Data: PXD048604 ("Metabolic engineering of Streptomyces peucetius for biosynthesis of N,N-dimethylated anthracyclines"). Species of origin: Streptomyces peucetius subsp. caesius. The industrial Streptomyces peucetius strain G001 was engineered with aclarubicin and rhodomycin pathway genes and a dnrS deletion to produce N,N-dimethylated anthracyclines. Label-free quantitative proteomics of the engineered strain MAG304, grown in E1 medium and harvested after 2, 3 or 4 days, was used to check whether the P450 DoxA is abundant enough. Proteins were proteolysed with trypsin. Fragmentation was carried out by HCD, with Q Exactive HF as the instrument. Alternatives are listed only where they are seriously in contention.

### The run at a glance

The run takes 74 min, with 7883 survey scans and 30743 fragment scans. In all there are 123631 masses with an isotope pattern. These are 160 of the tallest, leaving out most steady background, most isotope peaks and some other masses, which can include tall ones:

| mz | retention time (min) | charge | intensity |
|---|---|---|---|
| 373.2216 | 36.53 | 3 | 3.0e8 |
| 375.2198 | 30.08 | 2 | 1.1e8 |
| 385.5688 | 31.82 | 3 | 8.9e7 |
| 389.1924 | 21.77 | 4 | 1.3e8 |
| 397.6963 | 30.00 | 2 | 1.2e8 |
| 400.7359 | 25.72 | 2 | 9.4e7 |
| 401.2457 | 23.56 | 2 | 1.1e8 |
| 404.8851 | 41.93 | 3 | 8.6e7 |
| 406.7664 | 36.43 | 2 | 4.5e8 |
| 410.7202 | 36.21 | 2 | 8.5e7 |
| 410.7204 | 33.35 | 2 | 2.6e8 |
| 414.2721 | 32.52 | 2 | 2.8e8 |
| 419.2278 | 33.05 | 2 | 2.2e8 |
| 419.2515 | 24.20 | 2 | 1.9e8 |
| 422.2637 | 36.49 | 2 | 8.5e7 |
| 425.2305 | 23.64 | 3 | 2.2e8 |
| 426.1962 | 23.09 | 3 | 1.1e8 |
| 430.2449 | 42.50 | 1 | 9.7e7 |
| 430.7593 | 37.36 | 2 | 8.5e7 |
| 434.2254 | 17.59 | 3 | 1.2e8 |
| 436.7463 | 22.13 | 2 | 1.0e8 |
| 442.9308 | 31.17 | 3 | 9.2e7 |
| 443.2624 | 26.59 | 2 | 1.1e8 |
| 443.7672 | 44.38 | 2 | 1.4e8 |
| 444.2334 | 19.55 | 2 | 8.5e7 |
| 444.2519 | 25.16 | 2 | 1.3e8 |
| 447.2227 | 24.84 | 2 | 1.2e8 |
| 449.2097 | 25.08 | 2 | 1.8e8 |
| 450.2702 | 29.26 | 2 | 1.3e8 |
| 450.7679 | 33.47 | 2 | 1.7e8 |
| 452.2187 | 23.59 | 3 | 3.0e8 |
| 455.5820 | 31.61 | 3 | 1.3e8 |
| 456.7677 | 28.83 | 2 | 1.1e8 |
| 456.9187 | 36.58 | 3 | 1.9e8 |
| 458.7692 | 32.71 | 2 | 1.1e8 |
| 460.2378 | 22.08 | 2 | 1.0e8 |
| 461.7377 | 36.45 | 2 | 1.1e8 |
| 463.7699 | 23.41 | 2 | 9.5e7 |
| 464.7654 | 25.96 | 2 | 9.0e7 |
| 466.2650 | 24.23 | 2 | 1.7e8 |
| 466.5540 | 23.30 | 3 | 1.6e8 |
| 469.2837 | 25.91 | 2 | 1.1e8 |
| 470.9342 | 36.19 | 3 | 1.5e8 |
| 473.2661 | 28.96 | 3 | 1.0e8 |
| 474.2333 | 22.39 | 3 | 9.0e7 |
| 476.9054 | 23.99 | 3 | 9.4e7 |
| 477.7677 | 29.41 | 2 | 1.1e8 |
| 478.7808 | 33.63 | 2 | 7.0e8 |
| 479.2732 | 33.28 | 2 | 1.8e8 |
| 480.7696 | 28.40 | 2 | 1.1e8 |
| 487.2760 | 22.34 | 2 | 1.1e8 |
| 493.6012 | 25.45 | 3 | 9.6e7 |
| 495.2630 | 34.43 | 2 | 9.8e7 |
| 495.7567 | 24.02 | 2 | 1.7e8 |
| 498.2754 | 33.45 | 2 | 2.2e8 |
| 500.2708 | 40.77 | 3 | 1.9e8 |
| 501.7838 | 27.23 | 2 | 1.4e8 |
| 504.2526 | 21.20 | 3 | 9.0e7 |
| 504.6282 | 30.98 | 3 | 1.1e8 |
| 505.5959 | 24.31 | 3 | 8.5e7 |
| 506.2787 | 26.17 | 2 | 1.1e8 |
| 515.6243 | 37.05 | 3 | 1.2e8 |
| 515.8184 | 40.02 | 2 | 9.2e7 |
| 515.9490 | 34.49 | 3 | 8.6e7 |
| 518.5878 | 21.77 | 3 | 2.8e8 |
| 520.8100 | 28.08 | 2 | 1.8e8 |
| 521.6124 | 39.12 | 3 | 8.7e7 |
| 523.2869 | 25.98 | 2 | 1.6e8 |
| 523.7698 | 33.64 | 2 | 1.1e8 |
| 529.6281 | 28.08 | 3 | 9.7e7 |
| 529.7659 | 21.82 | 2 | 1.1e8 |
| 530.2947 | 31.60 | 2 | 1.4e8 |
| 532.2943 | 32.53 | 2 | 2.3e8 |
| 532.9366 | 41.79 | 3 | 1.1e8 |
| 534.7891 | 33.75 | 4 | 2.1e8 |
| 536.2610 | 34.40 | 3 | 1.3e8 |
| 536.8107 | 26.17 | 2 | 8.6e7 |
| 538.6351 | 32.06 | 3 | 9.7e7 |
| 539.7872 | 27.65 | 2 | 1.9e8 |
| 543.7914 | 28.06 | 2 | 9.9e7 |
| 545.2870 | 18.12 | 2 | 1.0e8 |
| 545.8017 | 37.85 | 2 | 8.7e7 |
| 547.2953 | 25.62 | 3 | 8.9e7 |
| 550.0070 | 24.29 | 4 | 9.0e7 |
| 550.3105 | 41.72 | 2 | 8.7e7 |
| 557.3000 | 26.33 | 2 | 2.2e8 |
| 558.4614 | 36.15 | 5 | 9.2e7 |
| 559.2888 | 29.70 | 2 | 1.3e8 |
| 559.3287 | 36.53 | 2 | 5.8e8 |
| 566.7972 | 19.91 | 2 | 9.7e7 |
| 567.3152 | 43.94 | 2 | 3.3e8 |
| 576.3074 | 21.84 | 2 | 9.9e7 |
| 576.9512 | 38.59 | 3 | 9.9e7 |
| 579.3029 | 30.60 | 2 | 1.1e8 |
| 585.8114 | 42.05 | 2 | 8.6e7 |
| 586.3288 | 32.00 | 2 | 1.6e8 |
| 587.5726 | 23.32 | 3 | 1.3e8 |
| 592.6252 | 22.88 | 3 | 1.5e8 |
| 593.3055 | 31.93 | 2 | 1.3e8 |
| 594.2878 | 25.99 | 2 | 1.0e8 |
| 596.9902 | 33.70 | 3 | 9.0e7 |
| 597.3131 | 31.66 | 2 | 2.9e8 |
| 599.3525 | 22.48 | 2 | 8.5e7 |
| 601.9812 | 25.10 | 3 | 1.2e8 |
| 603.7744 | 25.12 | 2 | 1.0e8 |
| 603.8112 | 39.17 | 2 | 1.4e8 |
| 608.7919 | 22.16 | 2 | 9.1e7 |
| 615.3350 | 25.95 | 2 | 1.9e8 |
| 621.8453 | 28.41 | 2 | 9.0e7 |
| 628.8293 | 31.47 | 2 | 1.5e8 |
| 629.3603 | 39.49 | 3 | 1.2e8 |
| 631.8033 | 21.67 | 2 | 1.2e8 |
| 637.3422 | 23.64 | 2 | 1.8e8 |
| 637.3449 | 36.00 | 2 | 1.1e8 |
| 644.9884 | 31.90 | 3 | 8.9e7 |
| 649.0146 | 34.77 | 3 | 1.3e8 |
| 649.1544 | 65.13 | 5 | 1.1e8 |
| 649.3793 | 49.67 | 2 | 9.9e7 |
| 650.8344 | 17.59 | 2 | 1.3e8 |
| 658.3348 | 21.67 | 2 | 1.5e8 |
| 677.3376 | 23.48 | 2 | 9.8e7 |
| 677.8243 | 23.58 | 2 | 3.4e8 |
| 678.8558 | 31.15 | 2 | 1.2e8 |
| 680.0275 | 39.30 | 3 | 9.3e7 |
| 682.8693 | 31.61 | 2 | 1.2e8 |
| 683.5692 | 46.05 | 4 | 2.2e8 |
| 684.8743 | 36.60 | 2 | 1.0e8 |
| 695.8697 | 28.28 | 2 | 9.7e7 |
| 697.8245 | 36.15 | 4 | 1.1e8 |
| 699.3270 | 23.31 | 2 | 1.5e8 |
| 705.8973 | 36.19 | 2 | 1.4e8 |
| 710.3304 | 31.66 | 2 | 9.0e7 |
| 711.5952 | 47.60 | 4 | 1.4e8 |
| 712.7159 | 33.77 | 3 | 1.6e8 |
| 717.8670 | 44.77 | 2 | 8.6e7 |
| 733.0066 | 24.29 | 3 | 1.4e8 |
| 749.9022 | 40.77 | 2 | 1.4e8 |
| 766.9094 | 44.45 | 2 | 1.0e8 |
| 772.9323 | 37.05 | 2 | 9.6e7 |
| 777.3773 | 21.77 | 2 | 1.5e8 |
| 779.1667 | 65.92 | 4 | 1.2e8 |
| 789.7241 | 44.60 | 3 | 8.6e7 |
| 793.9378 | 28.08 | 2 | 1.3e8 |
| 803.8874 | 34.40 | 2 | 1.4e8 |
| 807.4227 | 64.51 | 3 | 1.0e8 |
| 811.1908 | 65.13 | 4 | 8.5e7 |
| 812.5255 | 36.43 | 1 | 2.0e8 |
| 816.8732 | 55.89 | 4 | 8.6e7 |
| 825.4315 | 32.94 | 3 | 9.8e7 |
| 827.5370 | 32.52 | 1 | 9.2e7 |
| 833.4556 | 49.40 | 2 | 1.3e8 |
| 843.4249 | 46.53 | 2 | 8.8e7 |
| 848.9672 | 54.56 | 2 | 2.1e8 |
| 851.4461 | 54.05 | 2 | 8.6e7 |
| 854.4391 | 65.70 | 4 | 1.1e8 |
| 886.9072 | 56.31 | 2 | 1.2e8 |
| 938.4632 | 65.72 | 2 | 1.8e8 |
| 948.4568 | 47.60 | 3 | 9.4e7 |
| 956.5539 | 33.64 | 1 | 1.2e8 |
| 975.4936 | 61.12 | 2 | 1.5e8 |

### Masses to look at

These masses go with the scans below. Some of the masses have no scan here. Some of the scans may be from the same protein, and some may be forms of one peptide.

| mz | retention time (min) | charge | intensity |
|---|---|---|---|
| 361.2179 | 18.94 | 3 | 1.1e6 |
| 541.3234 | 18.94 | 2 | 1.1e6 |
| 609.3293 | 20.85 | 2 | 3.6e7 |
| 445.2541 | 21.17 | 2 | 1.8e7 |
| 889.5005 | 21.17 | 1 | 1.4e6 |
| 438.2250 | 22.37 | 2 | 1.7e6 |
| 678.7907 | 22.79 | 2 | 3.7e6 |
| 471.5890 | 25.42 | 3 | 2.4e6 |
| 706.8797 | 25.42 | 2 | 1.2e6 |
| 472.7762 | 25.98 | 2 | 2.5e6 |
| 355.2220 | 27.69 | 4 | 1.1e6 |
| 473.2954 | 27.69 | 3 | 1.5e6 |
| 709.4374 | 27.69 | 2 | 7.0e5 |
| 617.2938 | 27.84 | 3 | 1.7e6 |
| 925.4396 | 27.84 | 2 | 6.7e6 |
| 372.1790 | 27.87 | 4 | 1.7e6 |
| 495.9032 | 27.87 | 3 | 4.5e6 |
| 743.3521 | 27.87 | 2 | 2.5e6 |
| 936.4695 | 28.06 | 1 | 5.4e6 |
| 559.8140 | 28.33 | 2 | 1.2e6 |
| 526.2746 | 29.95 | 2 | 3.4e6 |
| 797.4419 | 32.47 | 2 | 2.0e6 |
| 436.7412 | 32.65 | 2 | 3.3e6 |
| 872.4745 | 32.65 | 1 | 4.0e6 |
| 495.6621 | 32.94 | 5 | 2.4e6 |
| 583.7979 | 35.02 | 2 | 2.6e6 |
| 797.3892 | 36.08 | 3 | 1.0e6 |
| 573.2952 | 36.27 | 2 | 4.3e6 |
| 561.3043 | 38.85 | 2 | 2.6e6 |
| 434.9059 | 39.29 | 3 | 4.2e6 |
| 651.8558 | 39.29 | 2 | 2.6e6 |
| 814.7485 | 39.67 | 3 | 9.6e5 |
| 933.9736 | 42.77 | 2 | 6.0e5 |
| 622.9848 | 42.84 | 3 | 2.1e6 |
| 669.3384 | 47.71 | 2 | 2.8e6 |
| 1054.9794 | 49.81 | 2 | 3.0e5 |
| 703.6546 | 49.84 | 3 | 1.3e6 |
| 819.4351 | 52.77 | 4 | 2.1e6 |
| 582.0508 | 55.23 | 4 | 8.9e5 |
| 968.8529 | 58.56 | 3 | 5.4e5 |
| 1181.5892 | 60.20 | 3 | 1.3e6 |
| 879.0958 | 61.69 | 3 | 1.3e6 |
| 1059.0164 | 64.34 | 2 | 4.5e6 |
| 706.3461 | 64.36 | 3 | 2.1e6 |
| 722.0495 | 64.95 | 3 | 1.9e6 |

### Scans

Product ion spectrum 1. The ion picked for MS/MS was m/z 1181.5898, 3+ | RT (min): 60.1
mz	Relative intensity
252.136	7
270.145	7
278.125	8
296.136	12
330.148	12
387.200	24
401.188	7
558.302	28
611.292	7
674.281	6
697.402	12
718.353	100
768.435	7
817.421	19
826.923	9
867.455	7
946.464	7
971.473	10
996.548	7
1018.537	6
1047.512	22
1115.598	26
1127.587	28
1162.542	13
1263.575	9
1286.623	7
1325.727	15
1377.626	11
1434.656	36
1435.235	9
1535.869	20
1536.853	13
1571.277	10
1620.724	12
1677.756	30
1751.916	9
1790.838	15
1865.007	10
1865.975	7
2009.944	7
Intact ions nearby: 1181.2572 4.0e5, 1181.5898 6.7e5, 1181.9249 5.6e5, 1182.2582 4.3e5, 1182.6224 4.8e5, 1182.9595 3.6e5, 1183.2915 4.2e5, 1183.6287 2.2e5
Identified fragments: y3 +PDR = 387.200, y6 +PSF = 718.353, y7 +V = 817.421, y8 +E = 946.464, y9 +T = 1047.512, y10 +D = 1162.542, y11 +T = 1263.575, y12 +N = 1377.626, y13 +G = 1434.656, y14 +W = 1620.724, y15 +G = 1677.756, y16 +I = 1790.838, y30++ = 1571.277, b3 +MPT = 330.148, b4 +A = 401.188, b7 +GTD = 674.281, b11 = 1127.587, b17++ = 826.923, b18 +V = 1751.916, b19 +I = 1865.007, b18-H2O++ = 867.455, int PTA-H2O = 252.136, int PTA = 270.145
Ranked matches:
* MPTAGTDALLRPGAQATVIGWGNTDTEVPSFPDR via the M+1 peak - firm, 99%

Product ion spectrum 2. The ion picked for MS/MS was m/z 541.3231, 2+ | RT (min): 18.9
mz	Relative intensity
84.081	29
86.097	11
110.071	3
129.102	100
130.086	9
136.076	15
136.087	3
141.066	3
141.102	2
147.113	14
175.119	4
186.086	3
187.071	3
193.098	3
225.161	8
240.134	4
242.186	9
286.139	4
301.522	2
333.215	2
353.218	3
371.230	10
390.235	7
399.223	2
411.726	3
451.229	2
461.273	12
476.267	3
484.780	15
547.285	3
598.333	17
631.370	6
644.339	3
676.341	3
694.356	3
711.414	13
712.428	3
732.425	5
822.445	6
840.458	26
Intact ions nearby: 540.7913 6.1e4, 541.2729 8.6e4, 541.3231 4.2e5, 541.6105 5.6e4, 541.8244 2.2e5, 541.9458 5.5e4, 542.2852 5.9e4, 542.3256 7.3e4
Identified fragments: y1 +K = 147.113, y3 +SV = 333.215, y4 +G = 390.235, y5 +A = 461.273, y6 +H = 598.333, y7 +I = 711.414, y8 +E = 840.458, y9++ +K = 484.780, b2 +LK = 242.186, b3 +E = 371.230, y1-H2O = 129.102, y1-NH3 = 130.086, y8-H2O = 822.445, y8-H2O++ = 411.726, y9-NH3++ = 476.267, b2-NH3 = 225.161, b3-H2O = 353.218, int EIHA = 451.229, K-NH3 immonium = 84.081, L/I immonium = 86.097, H immonium = 110.071
Ranked matches:
* LKEIHAGSVK - firm, 99%

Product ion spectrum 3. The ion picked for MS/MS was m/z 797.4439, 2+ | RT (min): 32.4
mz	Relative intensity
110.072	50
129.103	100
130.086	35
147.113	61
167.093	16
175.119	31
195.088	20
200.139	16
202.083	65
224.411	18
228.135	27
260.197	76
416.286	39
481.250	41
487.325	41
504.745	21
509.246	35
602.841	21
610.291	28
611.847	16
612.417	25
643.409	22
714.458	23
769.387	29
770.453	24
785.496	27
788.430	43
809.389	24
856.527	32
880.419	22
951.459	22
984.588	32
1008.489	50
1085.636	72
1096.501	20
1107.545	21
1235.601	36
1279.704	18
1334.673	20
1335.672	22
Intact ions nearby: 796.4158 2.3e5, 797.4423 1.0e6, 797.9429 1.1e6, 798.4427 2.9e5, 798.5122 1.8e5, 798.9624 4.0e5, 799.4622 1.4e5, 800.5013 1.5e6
Identified fragments: y1 +K = 147.113, y2 +I = 260.197, y4 +GV = 416.286, y5 +A = 487.325, y7 +GV = 643.409, y8 +A = 714.458, y9 +A = 785.496, y10 +A = 856.527, y11 +Q = 984.588, y12 +T = 1085.636, y13++ +H = 611.847, y14 +G = 1279.704, b2 +SN = 202.083, b5 +IGH = 509.246, b6 +T = 610.291, b8 +QA = 809.389, b9 +A = 880.419, b10 +A = 951.459, b11 +G = 1008.489, b11++ = 504.745, b12 +V = 1107.545, b14 +AG = 1235.601, b15 +V = 1334.673, y1-H2O = 129.103, y1-NH3 = 130.086, y13-H2O++ = 602.841, a5 = 481.250, precursor-H2O++ = 788.430, int GH-CO = 167.093, int GH = 195.088, int NI-CO = 200.139, int NI = 228.135, H immonium = 110.072, b15 iso1 = 1335.672
Ranked matches:
* SNIGHTQAAAGVAGVIK - firm, 99%

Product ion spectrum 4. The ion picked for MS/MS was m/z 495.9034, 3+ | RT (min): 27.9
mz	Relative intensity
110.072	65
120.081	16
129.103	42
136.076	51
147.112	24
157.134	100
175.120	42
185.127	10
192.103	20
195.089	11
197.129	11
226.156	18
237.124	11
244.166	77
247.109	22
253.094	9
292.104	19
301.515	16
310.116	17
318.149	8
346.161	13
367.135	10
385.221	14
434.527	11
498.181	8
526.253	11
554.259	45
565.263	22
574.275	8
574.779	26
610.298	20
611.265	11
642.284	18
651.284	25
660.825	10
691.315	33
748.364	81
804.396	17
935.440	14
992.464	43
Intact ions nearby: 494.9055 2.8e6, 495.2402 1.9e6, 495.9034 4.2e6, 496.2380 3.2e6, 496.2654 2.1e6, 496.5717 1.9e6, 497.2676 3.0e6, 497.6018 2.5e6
Identified fragments: y1 +R = 175.120, y4 +SYE = 554.259, y5 +H = 691.315, y5++ = 346.161, y6 +L = 804.396, y7 +M = 935.440, y8 +G = 992.464, y9++ +H = 565.263, y11++ +GD = 651.284, y11+++ = 434.527, b2 +AI = 185.127, y11-H2O++ = 642.284, a2 = 157.134, int HG = 195.089, int DH = 253.094, int GDH = 310.116, int GDHG = 367.135, H immonium = 110.072, Y immonium = 136.076
Ranked matches:
* AIGDHGMLHSYER - firm, 99%

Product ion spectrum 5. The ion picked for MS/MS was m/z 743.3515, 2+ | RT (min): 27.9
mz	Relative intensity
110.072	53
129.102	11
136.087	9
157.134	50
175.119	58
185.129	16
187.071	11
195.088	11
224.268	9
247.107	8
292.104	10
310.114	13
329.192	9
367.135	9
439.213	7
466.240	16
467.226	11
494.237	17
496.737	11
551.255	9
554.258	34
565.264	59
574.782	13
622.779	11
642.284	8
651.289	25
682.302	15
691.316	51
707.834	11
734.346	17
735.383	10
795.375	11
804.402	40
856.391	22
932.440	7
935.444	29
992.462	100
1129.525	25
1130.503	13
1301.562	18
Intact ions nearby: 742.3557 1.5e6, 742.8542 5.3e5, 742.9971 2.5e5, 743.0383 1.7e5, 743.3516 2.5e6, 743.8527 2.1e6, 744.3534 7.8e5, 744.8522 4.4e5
The same neutral mass as scan 4, at another charge and at about the same time. Shared peaks include that scan's y1, y4, y5, y6, y7, y8, y9++ and y11++.
Identified fragments: y1 +R = 175.119, y3 +YE = 467.226, y4 +S = 554.258, y5 +H = 691.316, y6 +L = 804.402, y7 +M = 935.444, y8 +G = 992.462, y8++ = 496.737, y9 +H = 1129.525, y9++ = 565.264, y10++ +D = 622.779, y11 +G = 1301.562, y11++ = 651.289, y12++ +I = 707.834, b2 +AI = 185.129, b5 +GDH = 494.237, b6 +G = 551.255, b7 +M = 682.302, b8 +L = 795.375, b9 +H = 932.440, y11-H2O++ = 642.284, a2 = 157.134, a5 = 466.240, precursor-H2O++ = 734.346, int HG = 195.088, int GDH = 310.114, int GDHG = 367.135, int HGML = 439.213, H immonium = 110.072
Ranked matches:
* AIGDHGMLHSYER - firm, 99%

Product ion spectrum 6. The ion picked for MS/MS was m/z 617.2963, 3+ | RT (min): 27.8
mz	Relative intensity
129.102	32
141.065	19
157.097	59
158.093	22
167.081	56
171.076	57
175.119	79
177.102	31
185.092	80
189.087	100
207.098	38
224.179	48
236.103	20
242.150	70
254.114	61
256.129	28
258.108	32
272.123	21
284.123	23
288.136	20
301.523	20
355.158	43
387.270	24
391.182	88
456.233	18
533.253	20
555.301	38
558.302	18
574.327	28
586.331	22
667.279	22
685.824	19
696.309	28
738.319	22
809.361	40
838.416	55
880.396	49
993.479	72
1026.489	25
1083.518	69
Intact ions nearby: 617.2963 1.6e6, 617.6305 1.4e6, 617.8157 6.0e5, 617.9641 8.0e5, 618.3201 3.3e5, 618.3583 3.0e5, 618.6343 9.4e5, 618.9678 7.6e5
Identified fragments: y2 +ST = 207.098, y4 +PS = 391.182, b2 +VG = 157.097, b5 +NQR = 555.301, b8 +PAD = 838.416, b10 +TS = 1026.489, b11 +G = 1083.518, y2-H2O = 189.087, b3-NH3 = 254.114, b11-H2O++ = 533.253, b14-H2O++ = 685.824, a2 = 129.102, int APS = 256.129, int PSS = 272.123, int PAD = 284.123, int GNQR = 456.233
Ranked matches:
* VGNQRPADTSGFGTAPSST - good, 90%

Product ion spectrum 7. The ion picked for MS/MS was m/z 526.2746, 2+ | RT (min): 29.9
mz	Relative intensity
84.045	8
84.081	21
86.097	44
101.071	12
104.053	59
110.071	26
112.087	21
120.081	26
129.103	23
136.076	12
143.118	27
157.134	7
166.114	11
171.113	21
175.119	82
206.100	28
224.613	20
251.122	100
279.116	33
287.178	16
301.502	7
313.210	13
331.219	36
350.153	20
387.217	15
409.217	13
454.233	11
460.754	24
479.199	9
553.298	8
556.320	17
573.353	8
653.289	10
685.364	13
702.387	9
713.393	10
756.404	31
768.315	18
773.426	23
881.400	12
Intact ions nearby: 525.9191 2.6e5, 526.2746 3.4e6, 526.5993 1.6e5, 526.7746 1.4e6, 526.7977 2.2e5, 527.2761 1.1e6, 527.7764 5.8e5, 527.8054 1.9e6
Identified fragments: y1 +R = 175.119, y2 +R = 331.219, y4 +IE = 573.353, y4++ = 287.178, y5 +E = 702.387, y6 +A = 773.426, y6++ = 387.217, y7++ +F = 460.754, b2 +MF = 279.116, b3 +A = 350.153, b4 +E = 479.199, y2-H2O = 313.210, y4-NH3 = 556.320, y5-NH3 = 685.364, y6-NH3 = 756.404, a2 = 251.122, E-H2O immonium = 84.045, L/I immonium = 86.097, M immonium = 104.053, R-NH3 immonium = 112.087, F immonium = 120.081
Ranked matches:
* MFAEIERR - firm, 99%

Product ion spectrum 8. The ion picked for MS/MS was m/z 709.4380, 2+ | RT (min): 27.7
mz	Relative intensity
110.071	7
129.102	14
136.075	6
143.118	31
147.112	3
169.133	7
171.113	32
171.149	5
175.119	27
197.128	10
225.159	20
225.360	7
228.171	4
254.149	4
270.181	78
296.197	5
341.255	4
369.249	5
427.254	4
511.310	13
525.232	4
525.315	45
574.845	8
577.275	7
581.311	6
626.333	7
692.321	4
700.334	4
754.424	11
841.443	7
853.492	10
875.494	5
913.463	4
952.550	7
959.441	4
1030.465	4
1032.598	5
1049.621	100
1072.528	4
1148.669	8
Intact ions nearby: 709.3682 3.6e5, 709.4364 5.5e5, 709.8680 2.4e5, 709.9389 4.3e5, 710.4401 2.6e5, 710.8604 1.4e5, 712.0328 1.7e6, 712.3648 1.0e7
Identified fragments: y1 +R = 175.119, y4 +AHK = 511.310, y5 +D = 626.333, y6 +K = 754.424, y7 +V = 853.492, y7++ = 427.254, y9 +PV = 1049.621, y9++ = 525.315, y10++ +V = 574.845, b2 +GL = 171.113, b3 +V = 270.181, b4 +V = 369.249, y9-NH3 = 1032.598, a2 = 143.118, a4 = 341.255, int VP-CO = 169.133, int VP = 197.128, int VK = 228.171, int VVP = 296.197, H immonium = 110.071
Ranked matches:
* GLVVPVVKDAHKR - firm, 99%

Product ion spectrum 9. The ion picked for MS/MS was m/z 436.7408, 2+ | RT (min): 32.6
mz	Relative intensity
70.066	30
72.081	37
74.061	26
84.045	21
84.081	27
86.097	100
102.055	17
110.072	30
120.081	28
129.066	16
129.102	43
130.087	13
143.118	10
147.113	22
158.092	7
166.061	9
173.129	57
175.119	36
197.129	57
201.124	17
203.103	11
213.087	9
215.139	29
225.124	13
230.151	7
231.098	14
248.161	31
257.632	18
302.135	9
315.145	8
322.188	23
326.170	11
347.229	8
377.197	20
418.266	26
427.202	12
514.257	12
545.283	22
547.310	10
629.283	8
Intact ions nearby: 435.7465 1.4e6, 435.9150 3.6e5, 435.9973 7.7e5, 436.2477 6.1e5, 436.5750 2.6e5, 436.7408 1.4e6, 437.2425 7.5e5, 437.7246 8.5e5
Identified fragments: y1 +K = 147.113, y2 +T = 248.161, y3 +V = 347.229, y4 +A = 418.266, y5 +E = 547.310, b2 +(pyro)-QI = 225.124, b3 +T = 326.170, y1-H2O = 129.102, y1-NH3 = 130.087, y2-H2O = 230.151, y4-NH3++ = 201.124, a1 = 84.045, a2 = 197.129, int TE-CO = 203.103, int TE-H2O = 213.087, int IT = 215.139, int TE = 231.098, int TEA = 302.135, V immonium = 72.081, T immonium = 74.061, K-NH3 immonium = 84.081, L/I immonium = 86.097, E immonium = 102.055
Ranked matches:
* (pyro)-QITEAVTK - firm, 99%

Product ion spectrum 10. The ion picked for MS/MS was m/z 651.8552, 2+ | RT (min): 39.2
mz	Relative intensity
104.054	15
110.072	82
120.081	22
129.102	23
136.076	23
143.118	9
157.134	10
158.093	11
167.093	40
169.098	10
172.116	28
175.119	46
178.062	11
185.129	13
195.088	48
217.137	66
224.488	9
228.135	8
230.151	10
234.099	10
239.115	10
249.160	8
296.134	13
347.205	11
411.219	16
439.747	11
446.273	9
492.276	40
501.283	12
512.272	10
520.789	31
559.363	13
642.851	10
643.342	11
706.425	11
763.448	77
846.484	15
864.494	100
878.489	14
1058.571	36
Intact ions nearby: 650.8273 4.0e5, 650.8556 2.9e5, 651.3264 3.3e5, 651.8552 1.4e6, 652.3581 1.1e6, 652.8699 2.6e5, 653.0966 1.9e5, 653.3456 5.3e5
Identified fragments: y1 +R = 175.119, y3 +TA = 347.205, y4 +V = 446.273, y5 +L = 559.363, y6 +F = 706.425, y7 +G = 763.448, y8 +T = 864.494, y9++ +H = 501.283, y10 +G = 1058.571, y1-NH3 = 158.093, y8-H2O = 846.484, y9-H2O++ = 492.276, y10-H2O++ = 520.789, a2 = 217.137, precursor-H2O++ = 642.851, precursor-NH3++ = 643.342, int GH-CO = 167.093, int GH = 195.088, int HT = 239.115, int GHT = 296.134, M immonium = 104.054, H immonium = 110.072, F immonium = 120.081
Ranked matches:
* MIGHTGFLVTAR - firm, 99%

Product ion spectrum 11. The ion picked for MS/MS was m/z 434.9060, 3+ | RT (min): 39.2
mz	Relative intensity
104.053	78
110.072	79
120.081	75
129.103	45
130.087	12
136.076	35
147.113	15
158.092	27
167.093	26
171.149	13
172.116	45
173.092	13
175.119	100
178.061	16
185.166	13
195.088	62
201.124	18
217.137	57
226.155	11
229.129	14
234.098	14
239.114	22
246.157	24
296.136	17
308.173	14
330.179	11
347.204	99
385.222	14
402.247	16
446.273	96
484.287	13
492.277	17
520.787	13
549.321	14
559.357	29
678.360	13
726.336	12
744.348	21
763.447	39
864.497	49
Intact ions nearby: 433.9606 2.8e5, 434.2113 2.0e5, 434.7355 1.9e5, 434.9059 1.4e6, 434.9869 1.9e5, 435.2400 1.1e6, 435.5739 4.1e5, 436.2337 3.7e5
The same neutral mass as scan 10, in a different charge state and at about the same time. The peaks in common include scan 10's y1, y3, y4, y5, y7 and y8.
Identified fragments: y1 +R = 175.119, y2 +A = 246.157, y3 +T = 347.204, y4 +V = 446.273, y5 +L = 559.357, y7 +GF = 763.447, y8 +T = 864.497, b7 = 744.348, y1-NH3 = 158.092, y2-NH3 = 229.129, y3-NH3 = 330.179, y9-H2O++ = 492.277, y10-H2O++ = 520.787, b7-H2O = 726.336, a2 = 217.137, int GH-CO = 167.093, int TA = 173.092, int GH = 195.088, int VT = 201.124, int HT = 239.114, int GHT = 296.136, int IGH = 308.173, M immonium = 104.053, H immonium = 110.072, F immonium = 120.081
Ranked matches:
* MIGHTGFLVTAR - firm, 99%

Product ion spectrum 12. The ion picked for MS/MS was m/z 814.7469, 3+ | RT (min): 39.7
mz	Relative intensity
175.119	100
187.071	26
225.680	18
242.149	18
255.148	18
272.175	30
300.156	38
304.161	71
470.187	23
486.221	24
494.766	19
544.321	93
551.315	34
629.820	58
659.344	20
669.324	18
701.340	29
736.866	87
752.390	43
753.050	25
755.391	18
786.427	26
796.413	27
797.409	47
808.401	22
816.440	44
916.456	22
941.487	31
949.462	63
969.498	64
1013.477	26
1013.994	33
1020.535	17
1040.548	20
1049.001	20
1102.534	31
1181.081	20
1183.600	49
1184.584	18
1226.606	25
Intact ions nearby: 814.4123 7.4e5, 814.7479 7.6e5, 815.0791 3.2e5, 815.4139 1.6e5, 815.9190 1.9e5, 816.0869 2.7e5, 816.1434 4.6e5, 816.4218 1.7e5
Identified fragments: y1 +R = 175.119, y5 = 544.321, y6 +D = 659.344, y8 +AW = 916.456, y10 +GE = 1102.534, y11++ +R = 629.820, y13++ +VD = 736.866, y20+++ = 752.390, b2 +GE = 187.071, b3 +I = 300.156, b9 = 969.498, b11 +VD = 1183.600, b17++ = 949.462, b18++ +Q = 1013.477, b19++ +A = 1049.001, precursor-H2O+++ = 808.401, int AVA = 242.149
Ranked matches:
* GEIVVERADVDRGEAWDQAVAR via the M+1 peak - firm, 99%

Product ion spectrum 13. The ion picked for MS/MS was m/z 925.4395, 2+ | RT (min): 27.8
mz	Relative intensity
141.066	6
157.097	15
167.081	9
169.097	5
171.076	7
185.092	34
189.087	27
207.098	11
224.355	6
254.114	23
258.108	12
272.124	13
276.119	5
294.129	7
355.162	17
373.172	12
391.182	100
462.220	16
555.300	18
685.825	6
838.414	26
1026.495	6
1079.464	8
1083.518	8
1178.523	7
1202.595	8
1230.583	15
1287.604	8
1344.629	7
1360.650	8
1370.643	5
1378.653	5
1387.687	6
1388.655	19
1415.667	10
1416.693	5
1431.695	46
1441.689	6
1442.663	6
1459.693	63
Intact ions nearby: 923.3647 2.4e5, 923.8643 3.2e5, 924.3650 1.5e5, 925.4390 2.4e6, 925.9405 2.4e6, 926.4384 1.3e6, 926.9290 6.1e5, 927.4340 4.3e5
Same neutral mass as scan 6, in a different charge state and at about the same time. Shared peaks include scan 6's b2, b5, b8, b10, b11, y2 and y4.
Identified fragments: y2 +ST = 207.098, y3 +S = 294.129, y4 +P = 391.182, y5 +A = 462.220, b2 +VG = 157.097, b5 +NQR = 555.300, b8 +PAD = 838.414, b10 +TS = 1026.495, b11 +G = 1083.518, b12 +F = 1230.583, b13 +G = 1287.604, b14 +T = 1388.655, b15 +A = 1459.693, y2-H2O = 189.087, y3-H2O = 276.119, y4-H2O = 373.172, b3-NH3 = 254.114, b14-H2O = 1370.643, b14-H2O++ = 685.825, b15-H2O = 1441.689, b15-NH3 = 1442.663, a12 = 1202.595, a15 = 1431.695, int PS-H2O = 167.081, int PA = 169.097, int PS = 185.092, int PSS = 272.124
Ranked matches:
* VGNQRPADTSGFGTAPSST - firm, 99%

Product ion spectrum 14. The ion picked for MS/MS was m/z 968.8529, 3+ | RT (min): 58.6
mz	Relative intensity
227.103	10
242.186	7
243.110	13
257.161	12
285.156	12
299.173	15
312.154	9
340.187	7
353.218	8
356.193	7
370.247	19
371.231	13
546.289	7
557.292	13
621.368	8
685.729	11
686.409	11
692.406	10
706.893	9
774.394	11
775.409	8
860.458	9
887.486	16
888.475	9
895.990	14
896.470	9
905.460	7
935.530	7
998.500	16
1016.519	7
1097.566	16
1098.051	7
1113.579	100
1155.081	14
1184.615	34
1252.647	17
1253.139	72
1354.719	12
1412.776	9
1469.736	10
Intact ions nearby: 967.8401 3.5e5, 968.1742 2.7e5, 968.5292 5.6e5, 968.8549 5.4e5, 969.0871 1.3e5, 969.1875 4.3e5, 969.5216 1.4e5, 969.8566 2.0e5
Identified fragments: y4 = 546.289, y6 +VE = 774.394, y7 +L = 887.486, y8 +E = 1016.519, y9 +P = 1113.579, y9++ = 557.292, y10 +A = 1184.615, y12 +GL = 1354.719, y13 +D = 1469.736, b2 +LK = 242.186, b3 +E = 371.231, b5 +IH = 621.368, b6 +A = 692.406, b9 +GSV = 935.530, b14++ = 775.409, b16++ +GL = 860.458, b17++ +A = 895.990, y8-H2O = 998.500, y20-H2O++ = 1097.566, y20-NH3++ = 1098.051, b3-H2O = 353.218, int PE = 227.103, int PEL = 340.187
Ranked matches:
* LKEIHAGSVKELEDGLAPELVEELER via the M+1 peak - firm, 99%

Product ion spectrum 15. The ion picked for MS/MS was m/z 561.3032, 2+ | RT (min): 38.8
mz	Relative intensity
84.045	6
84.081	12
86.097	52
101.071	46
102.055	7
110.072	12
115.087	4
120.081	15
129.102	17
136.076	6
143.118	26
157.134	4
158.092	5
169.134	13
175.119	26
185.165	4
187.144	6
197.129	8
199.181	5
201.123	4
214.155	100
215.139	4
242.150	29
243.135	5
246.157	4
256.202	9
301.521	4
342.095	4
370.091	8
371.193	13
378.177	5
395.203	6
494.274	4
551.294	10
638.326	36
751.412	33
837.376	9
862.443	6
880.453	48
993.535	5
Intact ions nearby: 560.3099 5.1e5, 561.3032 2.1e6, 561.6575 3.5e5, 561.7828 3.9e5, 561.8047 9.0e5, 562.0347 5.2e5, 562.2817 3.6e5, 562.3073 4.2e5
Identified fragments: nothing assigned
Ranked matches: no confident match

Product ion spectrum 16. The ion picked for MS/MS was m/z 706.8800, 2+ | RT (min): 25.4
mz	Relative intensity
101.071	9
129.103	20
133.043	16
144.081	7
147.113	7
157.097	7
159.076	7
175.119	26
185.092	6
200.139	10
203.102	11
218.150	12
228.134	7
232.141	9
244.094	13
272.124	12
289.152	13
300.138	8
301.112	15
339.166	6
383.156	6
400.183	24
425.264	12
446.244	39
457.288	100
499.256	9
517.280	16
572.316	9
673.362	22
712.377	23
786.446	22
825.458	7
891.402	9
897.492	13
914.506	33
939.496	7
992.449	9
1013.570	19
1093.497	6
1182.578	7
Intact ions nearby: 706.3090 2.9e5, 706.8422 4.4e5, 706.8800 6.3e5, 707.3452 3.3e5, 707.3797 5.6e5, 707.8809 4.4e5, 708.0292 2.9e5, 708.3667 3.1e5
Identified fragments: y1 +R = 175.119, y2 +G = 232.141, y4 +PK = 457.288, y5 +D = 572.316, y6 +T = 673.362, y7 +L = 786.446, y8 +Q = 914.506, y9 +V = 1013.570, b2 +VG = 157.097, b3 +D = 272.124, b4 +Q = 400.183, b5 +V = 499.256, b4-NH3 = 383.156, a2 = 129.103, int QV-CO = 200.139, int QV = 228.134, int DQ = 244.094, int GDQ = 301.112, Q immonium = 101.071
Ranked matches:
* VGDQVQLTDPKGR - firm, 99%
Another precursor seems to contribute: TEDGANITADHIR/2 at m/z 706.84, with y3 = 425.264, y6 = 712.377, y7 = 825.458, y8 = 939.496

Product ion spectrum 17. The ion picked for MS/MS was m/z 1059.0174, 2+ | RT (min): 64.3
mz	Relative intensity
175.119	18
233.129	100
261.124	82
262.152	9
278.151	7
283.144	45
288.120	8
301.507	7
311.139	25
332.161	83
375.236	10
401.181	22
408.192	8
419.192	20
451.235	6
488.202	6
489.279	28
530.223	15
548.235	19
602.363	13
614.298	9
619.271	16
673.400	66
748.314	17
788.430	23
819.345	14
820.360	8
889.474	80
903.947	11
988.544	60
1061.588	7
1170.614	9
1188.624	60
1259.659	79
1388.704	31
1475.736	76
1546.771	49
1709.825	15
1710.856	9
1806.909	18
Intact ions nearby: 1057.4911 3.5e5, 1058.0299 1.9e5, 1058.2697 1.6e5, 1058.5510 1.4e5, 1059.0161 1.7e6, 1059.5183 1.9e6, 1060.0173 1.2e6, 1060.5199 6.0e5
Identified fragments: y1 +R = 175.119, y2 +S = 262.152, y3 +L = 375.236, y4 +N = 489.279, y5 +L = 602.363, y6 +A = 673.400, y7 +D = 788.430, y8 +T = 889.474, y9 +V = 988.544, y11 +EA = 1188.624, y12 +A = 1259.659, y13 +E = 1388.704, y14 +S = 1475.736, y15 +A = 1546.771, y16 +Y = 1709.825, y17++ +P = 903.947, b2 +FY = 311.139, b3 +P = 408.192, y11-H2O = 1170.614, a2 = 283.144, int YP-CO = 233.129, int YP = 261.124, int ASE = 288.120, int PYA = 332.161, int PYAS = 419.192, int PYASE = 548.235, int PYASEA = 619.271
Ranked matches:
* FYPYASEAEAVTDALNLSR - firm, 99%

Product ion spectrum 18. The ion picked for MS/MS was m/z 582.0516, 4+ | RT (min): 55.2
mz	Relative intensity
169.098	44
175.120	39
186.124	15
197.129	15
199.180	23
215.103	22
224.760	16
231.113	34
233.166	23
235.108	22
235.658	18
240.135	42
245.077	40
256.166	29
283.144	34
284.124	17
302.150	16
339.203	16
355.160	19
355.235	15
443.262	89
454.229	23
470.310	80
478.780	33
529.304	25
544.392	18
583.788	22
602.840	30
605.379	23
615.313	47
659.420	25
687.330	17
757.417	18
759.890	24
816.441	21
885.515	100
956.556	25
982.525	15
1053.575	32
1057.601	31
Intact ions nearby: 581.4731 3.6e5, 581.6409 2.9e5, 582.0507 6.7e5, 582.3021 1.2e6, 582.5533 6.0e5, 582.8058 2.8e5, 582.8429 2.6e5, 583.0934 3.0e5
Identified fragments: y4 = 544.392, y5 +D = 659.420, y7 +PE = 885.515, y7++ = 443.262, y8 +A = 956.556, y8++ = 478.780, y9 +T = 1057.601, y9++ = 529.304, y10++ +F = 602.840, b6 = 615.313, a2 = 233.166, int PAA = 240.135, int DPA = 284.124, int PAAV = 339.203, int DPAA = 355.160, int PAAVD = 454.229
Ranked matches:
* IFDPAAVDEYFTAPEDIKRK - good, 90%

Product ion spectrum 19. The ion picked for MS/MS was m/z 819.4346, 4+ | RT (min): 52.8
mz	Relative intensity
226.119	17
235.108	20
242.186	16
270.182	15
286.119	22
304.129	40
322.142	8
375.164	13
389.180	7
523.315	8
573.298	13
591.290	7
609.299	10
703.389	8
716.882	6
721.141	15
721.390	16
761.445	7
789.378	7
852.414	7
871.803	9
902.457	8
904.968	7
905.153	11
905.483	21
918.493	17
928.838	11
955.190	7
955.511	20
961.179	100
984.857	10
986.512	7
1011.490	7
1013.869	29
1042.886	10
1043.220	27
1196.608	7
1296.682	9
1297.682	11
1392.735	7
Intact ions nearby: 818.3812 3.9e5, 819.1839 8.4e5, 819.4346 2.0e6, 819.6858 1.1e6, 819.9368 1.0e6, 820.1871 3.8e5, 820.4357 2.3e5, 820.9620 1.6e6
Identified fragments: nothing assigned
Ranked matches: unknown

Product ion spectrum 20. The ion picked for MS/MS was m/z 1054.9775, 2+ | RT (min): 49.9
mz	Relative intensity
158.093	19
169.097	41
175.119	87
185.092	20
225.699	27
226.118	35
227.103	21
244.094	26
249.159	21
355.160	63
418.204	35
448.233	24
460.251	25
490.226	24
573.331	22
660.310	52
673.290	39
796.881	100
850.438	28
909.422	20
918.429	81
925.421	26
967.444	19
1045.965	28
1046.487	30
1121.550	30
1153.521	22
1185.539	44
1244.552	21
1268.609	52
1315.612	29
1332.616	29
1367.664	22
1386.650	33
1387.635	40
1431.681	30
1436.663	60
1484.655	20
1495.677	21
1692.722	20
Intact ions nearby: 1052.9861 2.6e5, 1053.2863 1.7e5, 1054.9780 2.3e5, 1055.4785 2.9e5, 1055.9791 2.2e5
Identified fragments: y1 +R = 175.119, y3 +NE = 418.204, y8 = 967.444, y9 +W = 1153.521, y11 +PW = 1436.663, y12++ +R = 796.881, y14++ +QD = 918.429, b6 = 673.290, y1-NH3 = 158.093, y14-H2O++ = 909.422, precursor-H2O++ = 1045.965
Ranked matches:
* SADQDRPWWSIGYENER - good, 90%

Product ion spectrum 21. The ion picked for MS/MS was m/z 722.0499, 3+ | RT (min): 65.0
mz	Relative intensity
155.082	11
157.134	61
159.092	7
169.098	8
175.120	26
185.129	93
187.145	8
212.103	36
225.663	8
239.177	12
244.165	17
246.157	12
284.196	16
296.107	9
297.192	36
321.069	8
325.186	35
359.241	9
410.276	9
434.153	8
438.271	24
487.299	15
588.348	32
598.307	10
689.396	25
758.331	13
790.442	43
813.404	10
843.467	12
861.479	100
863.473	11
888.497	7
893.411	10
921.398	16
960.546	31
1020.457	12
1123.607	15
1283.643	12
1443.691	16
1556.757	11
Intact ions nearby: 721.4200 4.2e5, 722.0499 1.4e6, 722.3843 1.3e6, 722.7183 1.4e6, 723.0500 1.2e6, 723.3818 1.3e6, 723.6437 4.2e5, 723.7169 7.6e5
Identified fragments: y1 +R = 175.120, y2 +A = 246.157, y3 +L = 359.241, y4 +Q = 487.299, y5 +T = 588.348, y6 +T = 689.396, y7 +T = 790.442, y8 +A = 861.479, y9 +V = 960.546, y10 +Y = 1123.607, y11 +C(cam) = 1283.643, y13 +LC(cam) = 1556.757, b2 +AL = 185.129, b3 +V = 284.196, b5 +PG = 438.271, y8-H2O = 843.467, b9-H2O = 863.473, a2 = 157.134, a5 = 410.276, int PG = 155.082, int PGG = 212.103, int C(cam)C(cam) = 321.069, int PGGI = 325.186, int LC(cam)C(cam) = 434.153, int PGGILC(cam) = 598.307
Ranked matches:
* ALVPGGILC(cam)C(cam)YVATTTQLAR - firm, 99%

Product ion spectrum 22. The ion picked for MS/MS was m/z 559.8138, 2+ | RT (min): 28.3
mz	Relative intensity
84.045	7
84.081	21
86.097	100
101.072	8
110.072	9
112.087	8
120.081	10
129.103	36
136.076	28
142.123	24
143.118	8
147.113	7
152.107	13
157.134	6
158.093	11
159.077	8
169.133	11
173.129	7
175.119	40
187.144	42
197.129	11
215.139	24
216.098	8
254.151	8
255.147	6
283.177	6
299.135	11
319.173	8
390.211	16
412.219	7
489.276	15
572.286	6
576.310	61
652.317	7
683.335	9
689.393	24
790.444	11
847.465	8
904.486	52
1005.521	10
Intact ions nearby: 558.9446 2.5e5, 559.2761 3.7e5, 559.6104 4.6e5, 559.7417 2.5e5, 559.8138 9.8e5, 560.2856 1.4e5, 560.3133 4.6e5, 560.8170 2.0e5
Identified fragments: y1 +R = 175.119, y3 +SG = 319.173, y4 +A = 390.211, y5 +V = 489.276, y6 +S = 576.310, y7 +I = 689.393, y8 +T = 790.444, y9 +G = 847.465, y10 +G = 904.486, b2 +LT = 215.139, y1-NH3 = 158.093, b2-H2O = 197.129, b3-H2O = 254.151, b5-H2O = 412.219, a2 = 187.144, int TG = 159.077, int TGG = 216.098, L/I immonium = 86.097, R-NH3 immonium = 112.087
Ranked matches:
* LTGGTISVASGR - firm, 99%

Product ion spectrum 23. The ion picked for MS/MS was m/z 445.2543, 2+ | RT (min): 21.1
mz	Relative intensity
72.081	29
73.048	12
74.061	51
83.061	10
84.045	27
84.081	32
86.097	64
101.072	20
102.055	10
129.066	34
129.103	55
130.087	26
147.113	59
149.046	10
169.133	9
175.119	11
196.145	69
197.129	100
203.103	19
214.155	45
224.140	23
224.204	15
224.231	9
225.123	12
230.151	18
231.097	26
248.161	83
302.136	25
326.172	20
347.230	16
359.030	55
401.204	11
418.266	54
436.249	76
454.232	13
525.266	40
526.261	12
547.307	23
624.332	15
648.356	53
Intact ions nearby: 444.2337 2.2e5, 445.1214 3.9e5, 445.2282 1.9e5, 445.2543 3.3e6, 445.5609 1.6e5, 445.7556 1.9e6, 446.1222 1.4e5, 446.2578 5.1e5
Compared with scan 9, the neutral mass is about 17.03 Da heavier. Recurring here: that scan's y1, y2, y3, y4 and y5.
Identified fragments: y1 +K = 147.113, y2 +T = 248.161, y3 +V = 347.230, y4 +A = 418.266, y5 +E = 547.307, y6 +T = 648.356, y1-H2O = 129.103, y1-NH3 = 130.087, y2-H2O = 230.151, b2-H2O = 224.140, b2-NH3 = 225.123, b3-NH3 = 326.172, b4-H2O = 454.232, b5-H2O = 525.266, b6-H2O = 624.332, a1 = 101.072, a2 = 214.155, precursor-H2O++ = 436.249, int TE-CO = 203.103, int TE = 231.097, int TEA = 302.136, int TEAV = 401.204, V immonium = 72.081, T immonium = 74.061, E-H2O immonium = 84.045, K-NH3 immonium = 84.081, L/I immonium = 86.097, E immonium = 102.055
Ranked matches:
* QITEAVTK - firm, 99%

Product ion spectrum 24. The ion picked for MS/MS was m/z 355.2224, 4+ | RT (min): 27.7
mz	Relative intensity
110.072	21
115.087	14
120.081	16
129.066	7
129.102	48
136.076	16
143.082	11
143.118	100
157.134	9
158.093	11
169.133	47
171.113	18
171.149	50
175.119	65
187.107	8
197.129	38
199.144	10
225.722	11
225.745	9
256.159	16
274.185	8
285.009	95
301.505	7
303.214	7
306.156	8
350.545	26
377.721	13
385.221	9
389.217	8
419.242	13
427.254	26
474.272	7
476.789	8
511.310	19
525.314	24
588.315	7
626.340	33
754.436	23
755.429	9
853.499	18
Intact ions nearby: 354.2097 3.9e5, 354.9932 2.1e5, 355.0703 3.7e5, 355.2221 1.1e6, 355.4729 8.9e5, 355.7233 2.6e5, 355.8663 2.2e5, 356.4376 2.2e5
The same neutral mass as scan 8, in a different charge state and at about the same time. Shared peaks include scan 8's b2, y1, y4, y5, y6, y7, y7++ and y9++.
Identified fragments: y1 +R = 175.119, y2 +K = 303.214, y4 +AH = 511.310, y4++ = 256.159, y5 +D = 626.340, y6 +K = 754.436, y6++ = 377.721, y7 +V = 853.499, y7++ = 427.254, y8++ +V = 476.789, y9++ +P = 525.314, y9+++ = 350.545, b2 +GL = 171.113, y1-NH3 = 158.093, a2 = 143.118, int VP-CO = 169.133, int VV-CO = 171.149, int VP = 197.129, int VV = 199.144, H immonium = 110.072
Ranked matches:
* GLVVPVVKDAHKR - firm, 99%

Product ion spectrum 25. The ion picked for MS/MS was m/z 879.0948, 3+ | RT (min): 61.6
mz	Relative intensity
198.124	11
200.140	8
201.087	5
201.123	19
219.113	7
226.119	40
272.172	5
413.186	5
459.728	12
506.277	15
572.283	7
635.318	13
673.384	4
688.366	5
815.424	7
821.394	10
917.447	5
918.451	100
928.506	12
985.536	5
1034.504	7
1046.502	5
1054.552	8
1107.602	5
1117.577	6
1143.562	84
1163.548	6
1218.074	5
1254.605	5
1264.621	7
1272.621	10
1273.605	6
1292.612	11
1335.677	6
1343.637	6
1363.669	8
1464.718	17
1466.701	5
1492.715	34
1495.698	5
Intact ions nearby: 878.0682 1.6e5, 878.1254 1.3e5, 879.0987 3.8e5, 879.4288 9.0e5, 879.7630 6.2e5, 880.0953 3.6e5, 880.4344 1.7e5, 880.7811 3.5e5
Identified fragments: y4 = 506.277, y5 +E = 635.318, y6 +W = 821.394, y7 +P = 918.451, y7++ = 459.728, y8 +Q = 1046.502, y9 +P = 1143.562, y9++ = 572.283, y10 +E = 1272.621, y11 +A = 1343.637, y20++ = 1218.074, b2 +TV = 201.123, b7 = 815.424, b8 +I = 928.506, b9 +G = 985.536, b11 +C(cam)F = 1292.612, b12 +A = 1363.669, b13 +E = 1492.715, y10-H2O = 1254.605, a12 = 1335.677, a13 = 1464.718, int PQ-CO = 198.124, int AE = 201.087, int FA = 219.113, int PQ = 226.119
Ranked matches:
* TVESIREIGC(cam)FAEPQPWESMIR - firm, 99%

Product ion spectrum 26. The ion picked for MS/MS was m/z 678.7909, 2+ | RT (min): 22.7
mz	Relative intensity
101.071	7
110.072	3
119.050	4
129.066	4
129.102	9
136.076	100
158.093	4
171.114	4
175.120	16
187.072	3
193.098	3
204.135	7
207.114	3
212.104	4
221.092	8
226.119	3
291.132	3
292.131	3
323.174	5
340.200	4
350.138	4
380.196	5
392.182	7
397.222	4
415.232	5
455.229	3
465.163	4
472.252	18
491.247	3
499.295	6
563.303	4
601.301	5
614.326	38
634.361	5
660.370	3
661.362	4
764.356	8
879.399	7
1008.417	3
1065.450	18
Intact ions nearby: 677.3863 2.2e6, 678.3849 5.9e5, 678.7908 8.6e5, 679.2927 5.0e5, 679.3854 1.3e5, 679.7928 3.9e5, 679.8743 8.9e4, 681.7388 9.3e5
Identified fragments: y2 +KG = 204.135, y4 +PN = 415.232, y5 +G = 472.252, y6 +E = 601.301, y7 +Y = 764.356, y8 +D = 879.399, y9 +E = 1008.417, y10 +G = 1065.450, b2 +GA = 129.066, b3 +Y = 292.131, y4-H2O = 397.222, y5-NH3 = 455.229, a2 = 101.071, int GE = 187.072, int YG-CO = 193.098, int PN = 212.104, int YG = 221.092, int PNK = 340.200, int YGE = 350.138, int YGED = 465.163, Y immonium = 136.076
Ranked matches:
* GAYGEDYEGPNKG - firm, 99%

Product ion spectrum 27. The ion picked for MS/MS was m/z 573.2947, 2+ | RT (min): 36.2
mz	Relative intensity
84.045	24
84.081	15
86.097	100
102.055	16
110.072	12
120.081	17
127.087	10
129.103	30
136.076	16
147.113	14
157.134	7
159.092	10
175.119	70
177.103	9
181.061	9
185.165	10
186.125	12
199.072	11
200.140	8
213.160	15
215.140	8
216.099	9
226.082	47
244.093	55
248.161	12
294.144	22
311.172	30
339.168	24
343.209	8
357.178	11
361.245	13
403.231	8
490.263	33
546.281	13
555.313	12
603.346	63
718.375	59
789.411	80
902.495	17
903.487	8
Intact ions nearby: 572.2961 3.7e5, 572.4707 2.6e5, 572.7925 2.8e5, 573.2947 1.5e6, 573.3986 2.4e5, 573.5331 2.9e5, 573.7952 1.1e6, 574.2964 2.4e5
Identified fragments: y1 +R = 175.119, y3 +VE = 403.231, y4 +S = 490.263, y5 +L = 603.346, y6 +D = 718.375, y7 +A = 789.411, y8 +I = 902.495, b2 +EN = 244.093, b3 +I = 357.178, b2-H2O = 226.082, b3-H2O = 339.168, a1 = 102.055, a2 = 216.099, E-H2O immonium = 84.045, L/I immonium = 86.097
Ranked matches:
* ENIADLSVER - firm, 99%

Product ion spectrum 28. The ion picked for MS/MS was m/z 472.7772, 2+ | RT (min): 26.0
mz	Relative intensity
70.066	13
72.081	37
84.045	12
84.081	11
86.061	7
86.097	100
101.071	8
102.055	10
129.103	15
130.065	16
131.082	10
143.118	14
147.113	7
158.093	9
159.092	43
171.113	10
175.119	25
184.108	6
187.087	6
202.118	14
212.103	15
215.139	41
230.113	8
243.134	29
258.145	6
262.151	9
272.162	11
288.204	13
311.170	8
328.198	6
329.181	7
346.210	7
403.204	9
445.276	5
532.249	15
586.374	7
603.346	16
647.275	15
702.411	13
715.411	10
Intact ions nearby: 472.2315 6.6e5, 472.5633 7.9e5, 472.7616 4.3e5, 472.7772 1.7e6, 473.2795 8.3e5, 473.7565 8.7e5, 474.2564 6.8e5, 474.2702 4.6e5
Identified fragments: y1 +K = 147.113, y3 +QA = 346.210, y4 +V = 445.276, y6 +SA = 603.346, y7 +V = 702.411, b2 +IE = 243.134, y1-H2O = 129.103, y3-H2O = 328.198, y3-NH3 = 329.181, a2 = 215.139, int AV-CO = 143.118, int AV = 171.113, int VSA = 258.145, V immonium = 72.081, E-H2O immonium = 84.045, K-NH3 immonium = 84.081, L/I immonium = 86.097, Q immonium = 101.071, E immonium = 102.055
Ranked matches:
* IEVSAVQAK - firm, 99%

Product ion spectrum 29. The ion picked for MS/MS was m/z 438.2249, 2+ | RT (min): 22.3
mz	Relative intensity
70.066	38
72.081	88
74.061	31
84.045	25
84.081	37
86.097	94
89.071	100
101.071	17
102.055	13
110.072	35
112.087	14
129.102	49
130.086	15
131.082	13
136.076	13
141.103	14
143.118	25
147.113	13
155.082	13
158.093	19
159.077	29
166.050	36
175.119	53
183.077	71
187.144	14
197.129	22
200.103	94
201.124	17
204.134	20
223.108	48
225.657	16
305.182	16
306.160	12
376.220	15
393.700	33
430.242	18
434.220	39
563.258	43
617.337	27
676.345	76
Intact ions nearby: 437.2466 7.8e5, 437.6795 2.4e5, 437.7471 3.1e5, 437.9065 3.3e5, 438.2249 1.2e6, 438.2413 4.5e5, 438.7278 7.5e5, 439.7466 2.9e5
Identified fragments: y1 +R = 175.119, y2 +M = 306.160, y3 +Q = 434.220, y4 +E = 563.258, y5 +L = 676.345, b2 +AQ = 200.103, y1-NH3 = 158.093, y6-H2O++ = 393.700, b2-NH3 = 183.077, E-H2O immonium = 84.045, L/I immonium = 86.097, Q immonium = 101.071, E immonium = 102.055, R-NH3 immonium = 112.087
Ranked matches:
* AQLEQMR - firm, 99%

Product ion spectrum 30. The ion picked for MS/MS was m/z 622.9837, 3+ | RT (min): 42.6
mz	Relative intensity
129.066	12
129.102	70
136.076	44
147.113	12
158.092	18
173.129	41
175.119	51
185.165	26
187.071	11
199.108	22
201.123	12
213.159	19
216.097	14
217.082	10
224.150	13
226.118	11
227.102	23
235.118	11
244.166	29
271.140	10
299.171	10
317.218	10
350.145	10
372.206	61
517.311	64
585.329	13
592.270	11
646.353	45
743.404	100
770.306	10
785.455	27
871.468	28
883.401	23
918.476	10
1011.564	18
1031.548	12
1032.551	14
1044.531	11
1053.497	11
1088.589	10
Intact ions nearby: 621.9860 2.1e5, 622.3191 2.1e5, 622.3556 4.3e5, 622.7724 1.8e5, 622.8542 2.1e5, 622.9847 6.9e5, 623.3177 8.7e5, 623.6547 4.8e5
Identified fragments: y1 +R = 175.119, y5 = 517.311, y6 +E = 646.353, y7 +P = 743.404, y7++ = 372.206, y9 +GA = 871.468, b7 = 770.306, b8 +L = 883.401, b10 +IG = 1053.497, y1-NH3 = 158.092, int GA = 129.066, int EG = 187.071, int PE-CO = 199.108, int GAP = 226.118, int PE = 227.102, int PH = 235.118, int PHD = 350.145, int PHDEL = 592.270
Ranked matches:
* GSFPHDELIGAPEGSVVR - good, 90%

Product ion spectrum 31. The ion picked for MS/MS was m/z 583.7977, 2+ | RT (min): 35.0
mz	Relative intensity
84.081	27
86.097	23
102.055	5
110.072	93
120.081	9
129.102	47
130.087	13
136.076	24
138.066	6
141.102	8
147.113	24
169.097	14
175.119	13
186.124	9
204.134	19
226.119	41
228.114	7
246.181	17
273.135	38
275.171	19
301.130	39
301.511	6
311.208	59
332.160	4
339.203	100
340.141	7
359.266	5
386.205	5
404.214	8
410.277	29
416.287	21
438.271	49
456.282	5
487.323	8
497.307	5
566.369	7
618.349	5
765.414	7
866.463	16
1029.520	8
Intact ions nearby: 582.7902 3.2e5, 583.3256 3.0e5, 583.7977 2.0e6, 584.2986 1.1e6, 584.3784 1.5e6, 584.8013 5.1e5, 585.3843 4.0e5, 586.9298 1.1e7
Identified fragments: y1 +K = 147.113, y2 +G = 204.134, y3 +A = 275.171, y4 +E = 404.214, y6 +TL = 618.349, y7 +F = 765.414, y8 +T = 866.463, y9 +Y = 1029.520, b2 +HY = 301.130, y1-H2O = 129.102, y1-NH3 = 130.087, y2-H2O = 186.124, y4-H2O = 386.205, a2 = 273.135, K-NH3 immonium = 84.081, L/I immonium = 86.097, E immonium = 102.055, H immonium = 110.072, F immonium = 120.081, Y immonium = 136.076
Ranked matches:
* HYTFTLEAGK - firm, 99%

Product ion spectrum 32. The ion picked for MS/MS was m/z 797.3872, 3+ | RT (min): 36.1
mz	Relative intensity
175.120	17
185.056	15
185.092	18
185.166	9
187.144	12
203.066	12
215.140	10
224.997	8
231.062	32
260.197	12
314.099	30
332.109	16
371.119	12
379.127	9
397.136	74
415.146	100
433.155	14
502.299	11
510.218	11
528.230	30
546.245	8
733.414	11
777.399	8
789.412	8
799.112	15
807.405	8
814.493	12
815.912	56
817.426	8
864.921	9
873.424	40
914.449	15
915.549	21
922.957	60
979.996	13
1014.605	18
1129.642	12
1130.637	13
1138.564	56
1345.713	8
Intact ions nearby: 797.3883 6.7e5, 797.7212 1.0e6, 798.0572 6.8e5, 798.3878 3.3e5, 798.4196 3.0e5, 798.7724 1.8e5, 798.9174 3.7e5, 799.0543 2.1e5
Identified fragments: y2 +IK = 260.197, y4 +NQ = 502.299, y7 +GRV = 814.493, y8 +T = 915.549, y9 +V = 1014.605, y10 +D = 1129.642, y12 +SE = 1345.713, y16++ = 815.912, y17++ +D = 873.424, y18++ +V = 922.957, b2 +DD = 231.062, b3 +T = 332.109, b4 +T = 433.155, b5 +I = 546.245, y16-NH3++ = 807.405, y17-NH3++ = 864.921, y18-NH3++ = 914.449, b3-H2O = 314.099, b4-H2O = 415.146, b5-H2O = 528.230, a2 = 203.066, int TI-CO = 187.144, int TI = 215.140, y10 iso1 = 1130.637
Ranked matches:
* DDTTIVDGGGNSEDVTGRVNQIK - firm, 99%

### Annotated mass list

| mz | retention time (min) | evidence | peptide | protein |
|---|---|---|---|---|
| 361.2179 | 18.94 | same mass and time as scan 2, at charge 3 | LKEIHAGSVK | Bacterial proteasome activator (A0ABY6IHT4) |
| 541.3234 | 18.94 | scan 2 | LKEIHAGSVK | Bacterial proteasome activator (A0ABY6IHT4) |
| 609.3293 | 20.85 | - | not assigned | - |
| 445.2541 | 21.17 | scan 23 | QITEAVTK | - |
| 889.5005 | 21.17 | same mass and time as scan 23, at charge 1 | QITEAVTK | - |
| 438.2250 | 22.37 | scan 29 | AQLEQMR | Bacterial proteasome activator (A0ABY6IHT4) |
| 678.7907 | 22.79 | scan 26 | GAYGEDYEGPNKG | tRNA (adenine(58)-N(1))-methyltransferase TrmI (A0ABY6I380) |
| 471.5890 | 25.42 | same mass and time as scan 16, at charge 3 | VGDQVQLTDPKGR | tRNA (adenine(58)-N(1))-methyltransferase TrmI (A0ABY6I380) |
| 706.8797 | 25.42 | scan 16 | VGDQVQLTDPKGR | tRNA (adenine(58)-N(1))-methyltransferase TrmI (A0ABY6I380) |
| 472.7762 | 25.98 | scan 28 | IEVSAVQAK | - |
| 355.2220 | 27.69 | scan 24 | GLVVPVVKDAHKR | - |
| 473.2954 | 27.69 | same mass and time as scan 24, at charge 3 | GLVVPVVKDAHKR | - |
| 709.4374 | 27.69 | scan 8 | GLVVPVVKDAHKR | - |
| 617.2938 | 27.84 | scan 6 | VGNQRPADTSGFGTAPSST | - |
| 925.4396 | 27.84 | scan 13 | VGNQRPADTSGFGTAPSST | - |
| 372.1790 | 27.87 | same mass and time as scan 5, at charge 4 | AIGDHGMLHSYER | tRNA (adenine(58)-N(1))-methyltransferase TrmI (A0ABY6I380) |
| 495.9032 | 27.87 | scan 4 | AIGDHGMLHSYER | tRNA (adenine(58)-N(1))-methyltransferase TrmI (A0ABY6I380) |
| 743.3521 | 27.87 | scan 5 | AIGDHGMLHSYER | tRNA (adenine(58)-N(1))-methyltransferase TrmI (A0ABY6I380) |
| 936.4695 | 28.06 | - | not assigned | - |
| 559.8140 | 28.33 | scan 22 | LTGGTISVASGR | Polyketide synthase (C4TAQ7) |
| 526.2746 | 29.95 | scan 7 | MFAEIERR | - |
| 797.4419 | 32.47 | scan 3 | SNIGHTQAAAGVAGVIK | Polyketide synthase (C4TAQ7) |
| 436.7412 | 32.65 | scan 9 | (pyro)-QITEAVTK | - |
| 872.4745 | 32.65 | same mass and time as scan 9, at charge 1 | (pyro)-QITEAVTK | - |
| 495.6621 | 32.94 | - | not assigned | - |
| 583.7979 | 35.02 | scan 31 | HYTFTLEAGK | tRNA (adenine(58)-N(1))-methyltransferase TrmI (A0ABY6I380) |
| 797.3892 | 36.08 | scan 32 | DDTTIVDGGGNSEDVTGRVNQIK | - |
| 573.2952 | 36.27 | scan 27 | ENIADLSVER | - |
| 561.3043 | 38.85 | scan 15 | not assigned | - |
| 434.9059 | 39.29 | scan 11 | MIGHTGFLVTAR | tRNA (adenine(58)-N(1))-methyltransferase TrmI (A0ABY6I380) |
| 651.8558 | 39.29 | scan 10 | MIGHTGFLVTAR | tRNA (adenine(58)-N(1))-methyltransferase TrmI (A0ABY6I380) |
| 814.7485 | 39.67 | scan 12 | GEIVVERADVDRGEAWDQAVAR via the M+1 peak | - |
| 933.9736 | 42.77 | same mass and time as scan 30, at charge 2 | GSFPHDELIGAPEGSVVR | tRNA (adenine(58)-N(1))-methyltransferase TrmI (A0ABY6I380) |
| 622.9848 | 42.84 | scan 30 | GSFPHDELIGAPEGSVVR | tRNA (adenine(58)-N(1))-methyltransferase TrmI (A0ABY6I380) |
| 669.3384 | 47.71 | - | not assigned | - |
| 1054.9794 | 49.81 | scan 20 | SADQDRPWWSIGYENER | - |
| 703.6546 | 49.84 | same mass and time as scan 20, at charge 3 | SADQDRPWWSIGYENER | - |
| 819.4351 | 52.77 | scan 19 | not assigned | - |
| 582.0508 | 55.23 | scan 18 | IFDPAAVDEYFTAPEDIKRK | - |
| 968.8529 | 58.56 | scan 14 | LKEIHAGSVKELEDGLAPELVEELER via the M+1 peak | Bacterial proteasome activator (A0ABY6IHT4) |
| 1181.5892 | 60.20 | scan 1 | MPTAGTDALLRPGAQATVIGWGNTDTEVPSFPDR via the M+1 peak | - |
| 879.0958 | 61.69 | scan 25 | TVESIREIGC(cam)FAEPQPWESMIR | tRNA (adenine(58)-N(1))-methyltransferase TrmI (A0ABY6I380) |
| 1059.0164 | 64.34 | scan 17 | FYPYASEAEAVTDALNLSR | - |
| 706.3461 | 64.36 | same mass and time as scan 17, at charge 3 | FYPYASEAEAVTDALNLSR | - |
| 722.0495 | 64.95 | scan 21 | ALVPGGILC(cam)C(cam)YVATTTQLAR | tRNA (adenine(58)-N(1))-methyltransferase TrmI (A0ABY6I380) |

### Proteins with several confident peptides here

- Scans 2, 14 and 29: 3 peptides of Bacterial proteasome activator (OGH68_18915, A0ABY6IHT4). These scans cover residues 74-99 and 146-152 of its 178 residues.
- Scans 3 and 22: 2 peptides of Polyketide synthase (C4TAQ7). These scans cover residues 101-112 and 301-317 of its 366 residues.
- Scans 4, 5, 10, 11, 16, 21, 25, 26, 30 and 31: 8 peptides of tRNA (adenine(58)-N(1))-methyltransferase TrmI (OGH68_06905, A0ABY6I380). These scans cover residues 16-38, 45-62, 127-139, 198-239, 254-265 and 283-295 of its 295 residues.